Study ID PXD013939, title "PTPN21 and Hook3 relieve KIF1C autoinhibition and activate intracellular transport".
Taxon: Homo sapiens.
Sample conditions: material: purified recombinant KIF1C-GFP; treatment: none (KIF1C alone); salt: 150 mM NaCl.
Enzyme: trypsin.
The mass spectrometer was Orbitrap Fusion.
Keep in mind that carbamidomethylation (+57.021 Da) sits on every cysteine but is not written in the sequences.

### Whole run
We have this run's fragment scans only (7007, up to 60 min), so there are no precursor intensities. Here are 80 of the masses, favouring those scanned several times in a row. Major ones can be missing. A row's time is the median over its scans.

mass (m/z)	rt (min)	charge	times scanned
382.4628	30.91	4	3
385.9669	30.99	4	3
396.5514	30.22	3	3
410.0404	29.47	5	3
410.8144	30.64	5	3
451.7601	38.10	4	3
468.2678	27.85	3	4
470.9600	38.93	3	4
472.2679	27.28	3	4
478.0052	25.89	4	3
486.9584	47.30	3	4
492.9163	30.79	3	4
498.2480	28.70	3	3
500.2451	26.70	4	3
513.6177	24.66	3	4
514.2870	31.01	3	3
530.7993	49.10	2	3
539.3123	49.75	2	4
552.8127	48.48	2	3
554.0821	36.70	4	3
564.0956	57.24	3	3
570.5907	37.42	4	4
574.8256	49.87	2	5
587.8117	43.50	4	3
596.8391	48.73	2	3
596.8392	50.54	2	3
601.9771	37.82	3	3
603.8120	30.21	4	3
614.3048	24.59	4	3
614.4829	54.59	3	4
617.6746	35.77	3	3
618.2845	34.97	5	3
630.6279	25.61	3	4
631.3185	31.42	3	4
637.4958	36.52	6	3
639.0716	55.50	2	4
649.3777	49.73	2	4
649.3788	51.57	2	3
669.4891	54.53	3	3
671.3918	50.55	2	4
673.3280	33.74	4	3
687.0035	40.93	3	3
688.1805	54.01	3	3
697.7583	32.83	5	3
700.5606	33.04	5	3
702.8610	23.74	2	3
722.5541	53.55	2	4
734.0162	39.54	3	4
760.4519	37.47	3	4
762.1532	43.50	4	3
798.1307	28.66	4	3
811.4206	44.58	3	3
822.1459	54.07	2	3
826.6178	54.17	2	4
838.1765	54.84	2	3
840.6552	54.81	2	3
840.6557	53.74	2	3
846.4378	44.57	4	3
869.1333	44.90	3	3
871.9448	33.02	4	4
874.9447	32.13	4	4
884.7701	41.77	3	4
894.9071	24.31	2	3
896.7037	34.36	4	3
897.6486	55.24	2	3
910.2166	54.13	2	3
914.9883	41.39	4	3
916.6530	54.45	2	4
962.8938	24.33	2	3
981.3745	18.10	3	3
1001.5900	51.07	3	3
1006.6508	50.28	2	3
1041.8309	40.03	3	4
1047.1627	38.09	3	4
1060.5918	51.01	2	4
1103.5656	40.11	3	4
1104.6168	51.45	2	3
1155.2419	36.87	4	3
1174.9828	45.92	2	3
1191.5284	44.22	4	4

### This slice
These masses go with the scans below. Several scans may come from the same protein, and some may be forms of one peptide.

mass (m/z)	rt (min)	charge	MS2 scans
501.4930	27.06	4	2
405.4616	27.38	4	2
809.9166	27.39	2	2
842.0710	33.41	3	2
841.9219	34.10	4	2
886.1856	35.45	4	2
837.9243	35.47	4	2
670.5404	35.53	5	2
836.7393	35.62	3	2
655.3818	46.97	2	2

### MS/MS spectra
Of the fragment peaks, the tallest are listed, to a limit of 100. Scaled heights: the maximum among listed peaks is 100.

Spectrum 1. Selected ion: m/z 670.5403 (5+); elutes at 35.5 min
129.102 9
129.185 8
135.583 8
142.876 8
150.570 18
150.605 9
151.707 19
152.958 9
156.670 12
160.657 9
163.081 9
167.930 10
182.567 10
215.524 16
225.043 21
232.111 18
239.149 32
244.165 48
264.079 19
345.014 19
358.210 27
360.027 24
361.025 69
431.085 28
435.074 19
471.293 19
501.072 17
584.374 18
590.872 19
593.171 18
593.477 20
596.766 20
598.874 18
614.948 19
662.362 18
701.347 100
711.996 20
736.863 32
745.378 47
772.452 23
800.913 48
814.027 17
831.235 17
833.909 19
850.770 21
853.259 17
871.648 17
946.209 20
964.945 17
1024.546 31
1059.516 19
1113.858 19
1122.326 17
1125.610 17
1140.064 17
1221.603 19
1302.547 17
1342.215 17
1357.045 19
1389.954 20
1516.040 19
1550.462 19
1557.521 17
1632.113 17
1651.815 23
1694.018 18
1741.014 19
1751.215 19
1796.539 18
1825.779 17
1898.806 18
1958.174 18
Suggested sequence: VRPFNARETSQDAKCVVSMQGNTTSIINPK [fairly high]
Peaks accounted for: y2 +PK at 244.17, y3 +N at 358.21, y4 +I at 471.29, y5 +I at 584.37, y7 +TS at 772.45, y14++ at 745.38, b12++ at 701.35, b13++ +A at 736.86, b14++ +K at 800.91, y1-H2O at 129.10, b2-NH3 at 239.15

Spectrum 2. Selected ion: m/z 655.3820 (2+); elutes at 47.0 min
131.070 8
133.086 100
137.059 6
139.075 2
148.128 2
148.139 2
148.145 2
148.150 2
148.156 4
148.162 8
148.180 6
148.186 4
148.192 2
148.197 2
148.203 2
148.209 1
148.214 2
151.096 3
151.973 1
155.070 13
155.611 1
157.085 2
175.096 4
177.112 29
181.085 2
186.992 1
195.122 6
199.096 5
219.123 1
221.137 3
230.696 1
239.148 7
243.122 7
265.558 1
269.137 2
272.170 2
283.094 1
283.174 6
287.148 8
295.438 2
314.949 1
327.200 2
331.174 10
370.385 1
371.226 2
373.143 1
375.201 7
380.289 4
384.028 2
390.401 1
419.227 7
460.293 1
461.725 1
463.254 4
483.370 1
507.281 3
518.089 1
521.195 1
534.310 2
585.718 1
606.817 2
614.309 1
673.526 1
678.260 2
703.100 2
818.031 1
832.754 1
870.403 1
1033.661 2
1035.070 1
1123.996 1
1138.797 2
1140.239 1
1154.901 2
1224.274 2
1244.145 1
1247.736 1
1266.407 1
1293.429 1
Suggested sequence: unknown

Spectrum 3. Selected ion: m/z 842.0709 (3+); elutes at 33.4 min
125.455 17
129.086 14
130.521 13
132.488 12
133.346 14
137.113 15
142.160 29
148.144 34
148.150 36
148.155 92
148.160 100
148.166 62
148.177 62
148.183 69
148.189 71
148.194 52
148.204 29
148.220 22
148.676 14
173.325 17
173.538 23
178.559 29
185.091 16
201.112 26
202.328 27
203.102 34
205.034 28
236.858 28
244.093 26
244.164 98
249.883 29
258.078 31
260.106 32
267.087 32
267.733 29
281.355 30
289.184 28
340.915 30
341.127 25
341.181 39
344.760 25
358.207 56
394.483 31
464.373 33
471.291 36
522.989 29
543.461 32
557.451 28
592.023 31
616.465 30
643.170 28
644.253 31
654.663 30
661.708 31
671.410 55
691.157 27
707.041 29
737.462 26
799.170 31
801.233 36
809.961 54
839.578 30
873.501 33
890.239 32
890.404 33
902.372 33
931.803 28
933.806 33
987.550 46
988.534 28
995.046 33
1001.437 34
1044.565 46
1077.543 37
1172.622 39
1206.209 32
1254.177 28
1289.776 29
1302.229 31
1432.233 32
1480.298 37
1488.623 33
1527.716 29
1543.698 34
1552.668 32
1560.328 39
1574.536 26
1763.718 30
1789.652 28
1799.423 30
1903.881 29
Relative to scan 1, this peptide measures about 824.47 Da lighter. Shared peaks include that scan's y2, y3 and y4.
Suggested sequence: ETSQDAKCVVSM[Oxidation]QGNTTSIINPK [fairly high]
Peaks accounted for: y2 +PK at 244.16, y3 +N at 358.21, y4 +I at 471.29, y6 +SI at 671.41, y8 +TT at 873.50, y9 +N at 987.55, y10 +G at 1044.57, y11 +Q at 1172.62, y3-NH3 at 341.18, b8-H2O at 902.37, b9-H2O at 1001.44, a2 at 203.10

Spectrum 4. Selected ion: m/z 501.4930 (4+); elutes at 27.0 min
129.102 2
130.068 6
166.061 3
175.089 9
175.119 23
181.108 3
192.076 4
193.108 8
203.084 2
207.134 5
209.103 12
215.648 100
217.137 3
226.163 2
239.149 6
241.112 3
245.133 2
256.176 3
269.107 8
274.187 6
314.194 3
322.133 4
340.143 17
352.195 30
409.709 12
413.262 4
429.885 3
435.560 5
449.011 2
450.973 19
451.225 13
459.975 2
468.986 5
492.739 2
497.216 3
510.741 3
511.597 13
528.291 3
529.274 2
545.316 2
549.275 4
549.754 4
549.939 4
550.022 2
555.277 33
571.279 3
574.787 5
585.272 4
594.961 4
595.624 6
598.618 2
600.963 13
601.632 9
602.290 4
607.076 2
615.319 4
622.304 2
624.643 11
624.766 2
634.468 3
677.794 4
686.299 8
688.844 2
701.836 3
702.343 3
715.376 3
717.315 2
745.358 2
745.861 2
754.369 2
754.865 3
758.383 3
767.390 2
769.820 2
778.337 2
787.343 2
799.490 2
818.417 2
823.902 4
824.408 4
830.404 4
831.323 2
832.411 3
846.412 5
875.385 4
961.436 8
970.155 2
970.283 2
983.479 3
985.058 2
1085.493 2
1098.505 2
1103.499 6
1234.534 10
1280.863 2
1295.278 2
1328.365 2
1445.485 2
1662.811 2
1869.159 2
Suggested sequence: GWPFSAVTVEDYTVFER [fairly high]
Peaks accounted for: y1 +R at 175.12, y3 +FE at 451.23, y13++ at 758.38, y14 +F at 1662.81, b7 at 745.36, b8 +T at 846.41, a8 at 818.42

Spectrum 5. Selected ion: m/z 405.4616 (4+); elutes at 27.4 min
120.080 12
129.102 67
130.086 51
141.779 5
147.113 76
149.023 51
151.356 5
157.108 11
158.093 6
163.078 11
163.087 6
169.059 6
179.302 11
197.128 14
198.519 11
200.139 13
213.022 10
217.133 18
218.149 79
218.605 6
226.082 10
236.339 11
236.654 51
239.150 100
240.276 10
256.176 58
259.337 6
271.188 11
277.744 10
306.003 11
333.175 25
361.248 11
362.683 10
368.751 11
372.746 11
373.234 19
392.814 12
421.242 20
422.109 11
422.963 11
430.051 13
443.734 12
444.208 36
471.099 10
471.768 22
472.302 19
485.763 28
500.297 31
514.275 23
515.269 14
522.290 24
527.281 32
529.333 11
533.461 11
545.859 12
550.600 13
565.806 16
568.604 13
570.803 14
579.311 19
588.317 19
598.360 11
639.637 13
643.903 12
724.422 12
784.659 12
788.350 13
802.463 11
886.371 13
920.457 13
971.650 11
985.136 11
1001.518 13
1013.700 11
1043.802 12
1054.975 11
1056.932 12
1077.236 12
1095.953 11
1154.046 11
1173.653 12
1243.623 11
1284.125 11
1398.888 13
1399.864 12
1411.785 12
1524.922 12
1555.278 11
Suggested sequence: VRPFNARETSQDAK [high]
Peaks accounted for: y1 +K at 147.11, y2 +A at 218.15, y3 +D at 333.18, b2 +VR at 256.18, b4 +PF at 500.30, b7++ +NAR at 421.24, b8++ +E at 485.76, y1-H2O at 129.10, y1-NH3 at 130.09, y2-H2O at 200.14, y4-NH3 at 444.21, b2-NH3 at 239.15, b2-NH3++ at 120.08, b9-H2O++ at 527.28, b10-H2O++ at 570.80, a4 at 472.30, internal-RPFN at 515.27

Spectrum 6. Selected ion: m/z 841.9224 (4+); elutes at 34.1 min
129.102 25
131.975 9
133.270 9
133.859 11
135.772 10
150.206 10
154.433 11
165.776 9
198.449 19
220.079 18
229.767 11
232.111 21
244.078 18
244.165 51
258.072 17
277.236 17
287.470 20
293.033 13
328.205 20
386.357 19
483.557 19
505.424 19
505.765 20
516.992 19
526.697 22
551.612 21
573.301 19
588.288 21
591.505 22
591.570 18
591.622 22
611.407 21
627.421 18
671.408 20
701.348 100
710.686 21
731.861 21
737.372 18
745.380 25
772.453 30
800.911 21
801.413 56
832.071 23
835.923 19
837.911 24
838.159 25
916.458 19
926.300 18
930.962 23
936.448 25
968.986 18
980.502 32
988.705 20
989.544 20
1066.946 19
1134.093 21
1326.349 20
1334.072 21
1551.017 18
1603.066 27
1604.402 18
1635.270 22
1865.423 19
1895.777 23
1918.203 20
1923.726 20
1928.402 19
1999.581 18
Compared with scan 1, the neutral mass is about 16.00 Da heavier. Shared peaks include scan 1's b12++, b14++, y2 and y7.
Suggested sequence: VRPFNARETSQDAKCVVSM[Oxidation]QGNTTSIINPK [low]
Peaks accounted for: y2 +PK at 244.17, y6 at 671.41, y7 +T at 772.45, b12++ at 701.35, b14++ +AK at 800.91, y1-H2O at 129.10

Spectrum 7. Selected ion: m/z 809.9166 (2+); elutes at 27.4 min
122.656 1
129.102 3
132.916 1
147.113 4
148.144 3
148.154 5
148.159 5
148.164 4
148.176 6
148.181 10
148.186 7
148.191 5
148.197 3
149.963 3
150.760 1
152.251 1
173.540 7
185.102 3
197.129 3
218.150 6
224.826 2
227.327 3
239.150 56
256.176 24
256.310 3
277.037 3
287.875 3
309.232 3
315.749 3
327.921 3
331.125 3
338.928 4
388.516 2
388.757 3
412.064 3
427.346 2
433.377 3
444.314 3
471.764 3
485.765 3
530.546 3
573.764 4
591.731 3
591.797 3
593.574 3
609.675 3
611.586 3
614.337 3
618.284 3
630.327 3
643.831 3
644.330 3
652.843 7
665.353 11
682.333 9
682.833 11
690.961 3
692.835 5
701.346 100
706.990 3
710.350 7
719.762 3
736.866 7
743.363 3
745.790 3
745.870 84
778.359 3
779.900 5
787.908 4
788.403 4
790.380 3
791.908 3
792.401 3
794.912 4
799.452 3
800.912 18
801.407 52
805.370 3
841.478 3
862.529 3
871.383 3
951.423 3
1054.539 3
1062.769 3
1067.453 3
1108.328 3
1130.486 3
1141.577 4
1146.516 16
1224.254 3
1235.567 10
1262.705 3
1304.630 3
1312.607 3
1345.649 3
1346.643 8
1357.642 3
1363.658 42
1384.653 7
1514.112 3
Same neutral mass as scan 5, in a different charge state and at about the same time. Recurring here: that scan's b2, b8++, y1 and y2.
Suggested sequence: VRPFNARETSQDAK [high]
Peaks accounted for: y1 +K at 147.11, y2 +A at 218.15, y7 at 778.36, y12 at 1363.66, y12++ at 682.33, b2 +VR at 256.18, b5 +PFN at 614.34, b7 +AR at 841.48, b8++ +E at 485.77, b11++ +TSQ at 643.83, b12++ +D at 701.35, b13++ +A at 736.87, y1-H2O at 129.10, y12-H2O at 1345.65, y12-NH3 at 1346.64, b2-NH3 at 239.15, b9-NH3 at 1054.54, b10-NH3 at 1141.58, b12-NH3 at 1384.65, b12-NH3++ at 692.84, precursor-H2O++ at 800.91, precursor-NH3++ at 801.41, internal-SQD at 331.13, b11++ 13C at 644.33, y12++ 13C at 682.83

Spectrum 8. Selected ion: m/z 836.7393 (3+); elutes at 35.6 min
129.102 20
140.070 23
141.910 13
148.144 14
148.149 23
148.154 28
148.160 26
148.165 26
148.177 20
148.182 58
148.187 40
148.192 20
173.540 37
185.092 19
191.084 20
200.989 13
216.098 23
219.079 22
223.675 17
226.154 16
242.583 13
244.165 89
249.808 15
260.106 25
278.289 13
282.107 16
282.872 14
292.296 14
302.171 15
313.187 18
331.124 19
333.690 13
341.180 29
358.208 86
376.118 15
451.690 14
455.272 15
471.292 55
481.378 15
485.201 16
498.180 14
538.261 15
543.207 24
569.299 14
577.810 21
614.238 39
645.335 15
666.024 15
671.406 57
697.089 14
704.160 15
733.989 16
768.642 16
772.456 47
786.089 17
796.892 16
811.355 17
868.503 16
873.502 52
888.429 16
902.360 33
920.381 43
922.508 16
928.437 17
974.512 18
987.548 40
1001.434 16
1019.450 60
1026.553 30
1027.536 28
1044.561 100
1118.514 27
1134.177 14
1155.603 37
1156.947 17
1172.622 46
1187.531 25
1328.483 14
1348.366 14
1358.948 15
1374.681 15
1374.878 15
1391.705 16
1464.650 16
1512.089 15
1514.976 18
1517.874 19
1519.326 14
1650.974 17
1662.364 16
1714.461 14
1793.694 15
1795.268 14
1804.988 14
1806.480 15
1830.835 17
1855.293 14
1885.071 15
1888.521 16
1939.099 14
Against scan 3, this peptide measures about 15.99 Da lighter. Shared peaks include that scan's y2, y3, y4, y6, y8, y9, y10 and y11.
Suggested sequence: ETSQDAKCVVSMQGNTTSIINPK [high]
Peaks accounted for: y2 +PK at 244.17, y3 +N at 358.21, y4 +I at 471.29, y6 +SI at 671.41, y7 +T at 772.46, y8 +T at 873.50, y9 +N at 987.55, y10 +G at 1044.56, y11 +Q at 1172.62, y18++ at 974.51, b8 at 920.38, b9 +V at 1019.45, b10 +V at 1118.51, b13 +SMQ at 1464.65, y1-H2O at 129.10, y2-H2O at 226.15, y3-NH3 at 341.18, y10-H2O at 1026.55, y10-NH3 at 1027.54, y11-NH3 at 1155.60, y11-H2O++ at 577.81, b5-H2O at 543.21, b6-H2O at 614.24, b8-H2O at 902.36, b8-H2O++ at 451.69, b9-H2O at 1001.43, b11-H2O at 1187.53, internal-SM-CO at 191.08, internal-SQ at 216.10, internal-SM at 219.08, internal-CV at 260.11, internal-TSI at 302.17, internal-SQD at 331.12

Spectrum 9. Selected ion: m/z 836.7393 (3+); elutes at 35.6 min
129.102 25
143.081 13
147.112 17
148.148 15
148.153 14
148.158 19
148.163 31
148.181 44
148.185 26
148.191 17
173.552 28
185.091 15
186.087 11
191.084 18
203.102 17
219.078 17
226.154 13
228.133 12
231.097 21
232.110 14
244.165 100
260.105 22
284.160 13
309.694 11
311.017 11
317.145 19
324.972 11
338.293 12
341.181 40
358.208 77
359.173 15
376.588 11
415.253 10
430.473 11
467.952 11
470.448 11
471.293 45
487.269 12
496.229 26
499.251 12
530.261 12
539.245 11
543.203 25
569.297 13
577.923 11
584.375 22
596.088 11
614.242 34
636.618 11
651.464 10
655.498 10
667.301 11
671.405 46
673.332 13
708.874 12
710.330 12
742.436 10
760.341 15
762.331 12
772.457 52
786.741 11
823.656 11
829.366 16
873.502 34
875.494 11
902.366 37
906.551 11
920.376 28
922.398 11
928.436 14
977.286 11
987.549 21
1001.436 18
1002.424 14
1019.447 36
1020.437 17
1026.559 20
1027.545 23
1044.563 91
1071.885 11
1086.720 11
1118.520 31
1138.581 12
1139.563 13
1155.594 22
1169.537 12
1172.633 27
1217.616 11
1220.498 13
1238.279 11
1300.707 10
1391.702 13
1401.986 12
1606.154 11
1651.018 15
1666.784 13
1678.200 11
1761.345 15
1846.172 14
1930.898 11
Same precursor as scan 8 and at about the same time. Recurring here: scan 8's y3, y4, y6, y7, y8, y9, y10 and y11.
Suggested sequence: ETSQDAKCVVSMQGNTTSIINPK [high]
Peaks accounted for: y1 +K at 147.11, y2 +P at 244.17, y3 +N at 358.21, y4 +I at 471.29, y5 +I at 584.38, y6 +S at 671.41, y7 +T at 772.46, y8 +T at 873.50, y9 +N at 987.55, y10 +G at 1044.56, y11 +Q at 1172.63, y21++ at 1139.56, b2 +ET at 231.10, b7 at 760.34, b8 +C at 920.38, b9 +V at 1019.45, b10 +V at 1118.52, y1-H2O at 129.10, y2-H2O at 226.15, y3-NH3 at 341.18, y10-H2O at 1026.56, y10-NH3 at 1027.55, y11-NH3 at 1155.59, b5-H2O at 543.20, b6-H2O at 614.24, b8-H2O at 902.37, b9-H2O at 1001.44, b9-NH3 at 1002.42, a2 at 203.10, internal-QG at 186.09, internal-SM-CO at 191.08, internal-SM at 219.08, internal-IN at 228.13, internal-CV-CO at 232.11, internal-CV at 260.11, internal-TSQ at 317.15, internal-CVV at 359.17, internal-TSII at 415.25, internal-KCVV at 487.27

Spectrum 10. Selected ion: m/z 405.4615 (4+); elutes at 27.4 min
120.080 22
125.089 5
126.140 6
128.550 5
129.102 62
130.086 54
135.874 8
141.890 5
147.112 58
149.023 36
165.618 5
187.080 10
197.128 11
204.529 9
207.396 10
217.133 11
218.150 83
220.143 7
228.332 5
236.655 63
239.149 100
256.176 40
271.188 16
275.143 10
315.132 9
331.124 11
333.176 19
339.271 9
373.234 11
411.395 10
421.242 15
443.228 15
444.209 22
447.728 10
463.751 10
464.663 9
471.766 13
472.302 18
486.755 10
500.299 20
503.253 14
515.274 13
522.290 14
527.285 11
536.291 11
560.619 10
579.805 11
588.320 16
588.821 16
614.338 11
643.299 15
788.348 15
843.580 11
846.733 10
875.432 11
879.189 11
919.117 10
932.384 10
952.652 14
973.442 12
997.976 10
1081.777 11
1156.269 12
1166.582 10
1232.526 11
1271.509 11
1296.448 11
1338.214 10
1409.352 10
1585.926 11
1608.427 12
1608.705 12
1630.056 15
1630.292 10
The same precursor as scan 5 and at about the same time. Shared peaks include that scan's b2, b4, b7++, y1, y2 and y3.
Suggested sequence: VRPFNARETSQDAK [high]
Peaks accounted for: y1 +K at 147.11, y2 +A at 218.15, y3 +D at 333.18, y9++ at 503.25, b2 +VR at 256.18, b4 +PF at 500.30, b5 +N at 614.34, b7++ +AR at 421.24, b9++ +ET at 536.29, b10++ +S at 579.81, y1-H2O at 129.10, y1-NH3 at 130.09, y4-H2O at 443.23, y4-NH3 at 444.21, b2-NH3 at 239.15, b2-NH3++ at 120.08, b9-H2O++ at 527.29, a4 at 472.30, internal-QDA at 315.13, internal-SQD at 331.12, internal-RPFN at 515.27

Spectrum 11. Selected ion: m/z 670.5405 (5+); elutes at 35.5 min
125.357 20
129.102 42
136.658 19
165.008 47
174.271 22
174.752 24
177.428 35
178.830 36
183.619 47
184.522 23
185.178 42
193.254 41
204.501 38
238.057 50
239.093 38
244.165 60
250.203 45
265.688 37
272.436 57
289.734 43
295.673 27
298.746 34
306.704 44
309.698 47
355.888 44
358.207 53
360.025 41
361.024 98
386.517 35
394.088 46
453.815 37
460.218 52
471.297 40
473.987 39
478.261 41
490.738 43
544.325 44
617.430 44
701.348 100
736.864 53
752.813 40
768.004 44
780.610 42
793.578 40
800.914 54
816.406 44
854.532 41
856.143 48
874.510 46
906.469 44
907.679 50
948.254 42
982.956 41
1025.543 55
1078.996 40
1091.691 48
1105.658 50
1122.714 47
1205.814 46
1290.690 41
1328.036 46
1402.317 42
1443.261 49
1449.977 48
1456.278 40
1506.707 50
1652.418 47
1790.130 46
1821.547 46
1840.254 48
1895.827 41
Same precursor as scan 1 and at about the same time. Shared peaks include that scan's b12++, b13++, b14++, y2, y3 and y4.
Suggested sequence: VRPFNARETSQDAKCVVSMQGNTTSIINPK [low]
Peaks accounted for: y2 +PK at 244.17, y3 +N at 358.21, y4 +I at 471.30, b12++ at 701.35, b13++ +A at 736.86, b14++ +K at 800.91, y1-H2O at 129.10

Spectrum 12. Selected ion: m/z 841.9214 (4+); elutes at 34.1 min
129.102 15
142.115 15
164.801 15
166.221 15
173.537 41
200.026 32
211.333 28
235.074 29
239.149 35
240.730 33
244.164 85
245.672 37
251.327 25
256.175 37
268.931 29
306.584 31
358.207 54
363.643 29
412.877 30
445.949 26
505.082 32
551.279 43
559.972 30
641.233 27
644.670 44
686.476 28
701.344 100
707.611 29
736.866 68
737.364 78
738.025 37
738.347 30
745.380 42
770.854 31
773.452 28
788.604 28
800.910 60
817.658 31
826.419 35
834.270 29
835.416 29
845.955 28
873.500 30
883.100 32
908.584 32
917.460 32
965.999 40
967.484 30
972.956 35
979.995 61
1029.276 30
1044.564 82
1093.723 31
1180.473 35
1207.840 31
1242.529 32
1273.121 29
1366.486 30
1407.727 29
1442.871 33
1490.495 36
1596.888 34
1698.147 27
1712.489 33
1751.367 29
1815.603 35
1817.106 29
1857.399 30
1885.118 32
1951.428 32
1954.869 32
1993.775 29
Relative to scan 1, this peptide measures about 15.99 Da heavier. Recurring here: scan 1's b12++, b13++, b14++, y2 and y3.
Suggested sequence: VRPFNARETSQDAKCVVSM[Oxidation]QGNTTSIINPK [fairly high]
Peaks accounted for: y2 +PK at 244.16, y3 +N at 358.21, y8 at 873.50, y10 +GN at 1044.56, b2 +VR at 256.18, b12++ at 701.34, b13++ +A at 736.87, b14++ +K at 800.91, b17++ +CVV at 980.00, y1-H2O at 129.10, b2-NH3 at 239.15, b13++ 13C at 737.36

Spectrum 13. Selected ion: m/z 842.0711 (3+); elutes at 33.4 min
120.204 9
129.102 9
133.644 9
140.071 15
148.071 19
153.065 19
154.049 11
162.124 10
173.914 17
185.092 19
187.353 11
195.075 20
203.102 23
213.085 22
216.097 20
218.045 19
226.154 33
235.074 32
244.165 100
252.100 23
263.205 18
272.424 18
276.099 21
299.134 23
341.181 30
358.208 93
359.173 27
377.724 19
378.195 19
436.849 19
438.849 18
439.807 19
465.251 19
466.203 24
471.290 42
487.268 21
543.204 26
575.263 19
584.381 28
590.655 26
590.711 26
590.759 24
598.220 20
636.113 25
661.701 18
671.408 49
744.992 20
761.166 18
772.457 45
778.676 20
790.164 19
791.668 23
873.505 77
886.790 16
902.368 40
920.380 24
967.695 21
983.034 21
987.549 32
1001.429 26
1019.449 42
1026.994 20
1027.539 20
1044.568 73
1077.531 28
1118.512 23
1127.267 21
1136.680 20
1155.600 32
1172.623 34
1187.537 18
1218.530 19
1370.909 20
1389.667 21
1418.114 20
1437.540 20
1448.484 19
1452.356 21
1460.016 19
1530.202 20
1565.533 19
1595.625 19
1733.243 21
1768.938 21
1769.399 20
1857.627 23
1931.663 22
Same precursor as scan 3 and at about the same time. Shared peaks include scan 3's y2, y3, y4, y6, y8, y9, y10 and y11.
Suggested sequence: ETSQDAKCVVSM[Oxidation]QGNTTSIINPK [high]
Peaks accounted for: y2 +PK at 244.17, y3 +N at 358.21, y4 +I at 471.29, y5 +I at 584.38, y6 +S at 671.41, y7 +T at 772.46, y8 +T at 873.51, y9 +N at 987.55, y10 +G at 1044.57, y11 +Q at 1172.62, b8 at 920.38, b9 +V at 1019.45, b10 +V at 1118.51, y1-H2O at 129.10, y2-H2O at 226.15, y3-NH3 at 341.18, y7-H2O++ at 377.72, y10-NH3 at 1027.54, y11-NH3 at 1155.60, y13-NH3 at 1389.67, b2-H2O at 213.09, b5-H2O at 543.20, b8-H2O at 902.37, b9-H2O at 1001.43, b11-H2O at 1187.54, a2 at 203.10, internal-SQ at 216.10, internal-SM[Oxidation] at 235.07, internal-M[Oxidation]Q at 276.10, internal-CVV at 359.17, internal-KCVV at 487.27

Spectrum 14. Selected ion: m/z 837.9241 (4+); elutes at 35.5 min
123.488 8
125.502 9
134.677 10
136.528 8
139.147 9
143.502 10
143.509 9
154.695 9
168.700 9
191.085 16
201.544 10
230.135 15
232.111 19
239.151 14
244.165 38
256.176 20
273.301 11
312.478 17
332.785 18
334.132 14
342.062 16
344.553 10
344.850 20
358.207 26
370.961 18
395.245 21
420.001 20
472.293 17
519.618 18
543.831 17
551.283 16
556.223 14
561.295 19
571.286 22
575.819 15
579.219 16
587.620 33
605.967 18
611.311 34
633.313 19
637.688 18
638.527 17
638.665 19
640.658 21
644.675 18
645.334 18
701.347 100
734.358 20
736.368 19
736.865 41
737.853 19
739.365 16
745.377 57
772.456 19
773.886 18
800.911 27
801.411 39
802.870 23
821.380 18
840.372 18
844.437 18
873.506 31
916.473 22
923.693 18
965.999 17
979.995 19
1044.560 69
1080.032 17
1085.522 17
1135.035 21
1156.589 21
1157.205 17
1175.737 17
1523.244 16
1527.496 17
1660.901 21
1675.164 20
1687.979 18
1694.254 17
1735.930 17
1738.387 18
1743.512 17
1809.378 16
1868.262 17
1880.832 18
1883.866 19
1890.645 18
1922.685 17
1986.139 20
Same neutral mass as scan 1, at another charge and at about the same time. The peaks in common include that scan's b12++, b13++, b14++, y2, y3, y7 and y14++.
Suggested sequence: VRPFNARETSQDAKCVVSMQGNTTSIINPK [fairly high]
Peaks accounted for: y2 +PK at 244.17, y3 +N at 358.21, y7 at 772.46, y8 +T at 873.51, y10 +GN at 1044.56, y14++ at 745.38, b2 +VR at 256.18, b12++ at 701.35, b13++ +A at 736.87, b14++ +K at 800.91, b15+++ +C at 587.62, b17++ +VV at 980.00, y18-NH3++ at 966.00, b2-NH3 at 239.15, b10-NH3++ at 571.29, b19-H2O++ at 1080.03, b14++ 13C at 801.41

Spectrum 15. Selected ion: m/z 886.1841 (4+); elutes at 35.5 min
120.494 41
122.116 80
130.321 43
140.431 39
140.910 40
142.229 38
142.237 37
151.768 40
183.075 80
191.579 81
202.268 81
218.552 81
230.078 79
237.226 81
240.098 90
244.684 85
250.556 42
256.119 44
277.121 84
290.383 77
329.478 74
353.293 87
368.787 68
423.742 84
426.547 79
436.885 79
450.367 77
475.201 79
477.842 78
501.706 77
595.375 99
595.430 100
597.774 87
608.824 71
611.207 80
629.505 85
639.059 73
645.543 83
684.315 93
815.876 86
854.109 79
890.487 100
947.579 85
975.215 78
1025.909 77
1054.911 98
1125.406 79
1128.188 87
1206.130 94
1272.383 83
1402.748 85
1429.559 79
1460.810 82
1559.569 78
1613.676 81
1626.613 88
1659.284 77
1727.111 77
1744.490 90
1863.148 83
Suggested sequence: no reliable match

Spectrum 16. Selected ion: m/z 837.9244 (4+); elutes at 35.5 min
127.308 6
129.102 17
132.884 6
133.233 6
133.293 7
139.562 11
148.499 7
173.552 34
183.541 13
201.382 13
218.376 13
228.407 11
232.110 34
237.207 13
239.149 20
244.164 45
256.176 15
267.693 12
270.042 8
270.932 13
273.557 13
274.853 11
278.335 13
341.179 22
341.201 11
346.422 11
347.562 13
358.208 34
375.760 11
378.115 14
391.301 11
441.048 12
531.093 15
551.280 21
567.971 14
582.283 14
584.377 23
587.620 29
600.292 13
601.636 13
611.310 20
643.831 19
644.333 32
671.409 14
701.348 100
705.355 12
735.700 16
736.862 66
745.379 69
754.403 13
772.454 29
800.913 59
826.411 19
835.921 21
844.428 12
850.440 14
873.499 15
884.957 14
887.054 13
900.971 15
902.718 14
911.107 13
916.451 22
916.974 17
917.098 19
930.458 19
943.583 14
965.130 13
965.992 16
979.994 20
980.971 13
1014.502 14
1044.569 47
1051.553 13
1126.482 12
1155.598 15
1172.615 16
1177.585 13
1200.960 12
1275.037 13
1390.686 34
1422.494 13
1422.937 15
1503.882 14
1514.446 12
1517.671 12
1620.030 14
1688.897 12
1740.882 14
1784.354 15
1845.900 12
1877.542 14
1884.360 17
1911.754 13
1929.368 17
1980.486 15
Same precursor as scan 14 and at about the same time. Recurring here: scan 14's b15+++, b17++, y2, y3, y7, y8, y10 and y14++.
Suggested sequence: VRPFNARETSQDAKCVVSMQGNTTSIINPK [high]
Peaks accounted for: y2 +PK at 244.16, y3 +N at 358.21, y5 +II at 584.38, y6 +S at 671.41, y7 +T at 772.45, y8 +T at 873.50, y10 +GN at 1044.57, y11 +Q at 1172.62, y13 +SM at 1390.69, y14++ +V at 745.38, b2 +VR at 256.18, b11++ at 643.83, b12++ +D at 701.35, b13++ +A at 736.86, b14++ +K at 800.91, b15+++ +C at 587.62, b16++ +V at 930.46, b17++ +V at 979.99, y1-H2O at 129.10, y3-NH3 at 341.18, y11-NH3 at 1155.60, y18-NH3++ at 965.99, b2-NH3 at 239.15, b18-H2O++ at 1014.50

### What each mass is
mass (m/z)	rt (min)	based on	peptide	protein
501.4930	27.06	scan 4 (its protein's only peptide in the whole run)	GWPFSAVTVEDYTVFER	MYCBPAP (rests on one peptide)
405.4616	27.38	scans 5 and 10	VRPFNARETSQDAK	KIF1C
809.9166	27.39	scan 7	VRPFNARETSQDAK	KIF1C
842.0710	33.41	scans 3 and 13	ETSQDAKCVVSM[Oxidation]QGNTTSIINPK	KIF1C
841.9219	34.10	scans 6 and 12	VRPFNARETSQDAKCVVSM[Oxidation]QGNTTSIINPK	KIF1C
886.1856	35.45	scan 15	unlabelled	-
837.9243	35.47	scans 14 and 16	VRPFNARETSQDAKCVVSMQGNTTSIINPK	KIF1C
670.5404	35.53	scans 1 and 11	VRPFNARETSQDAKCVVSMQGNTTSIINPK	KIF1C
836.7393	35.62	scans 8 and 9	ETSQDAKCVVSMQGNTTSIINPK	KIF1C
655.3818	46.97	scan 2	likely a PEG-type polymer or detergent, one of a series with steps of C2H4O	-

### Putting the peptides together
- Scans 1, 3, 5, 7, 8, 9, 10, 12, 13, 14 and 16: 3 peptides of Kinesin-like protein KIF1C (KIF1C, O43896). These scans cover residues 12-41 of its 1103 residues. Scans 6 and 11 may belong here too.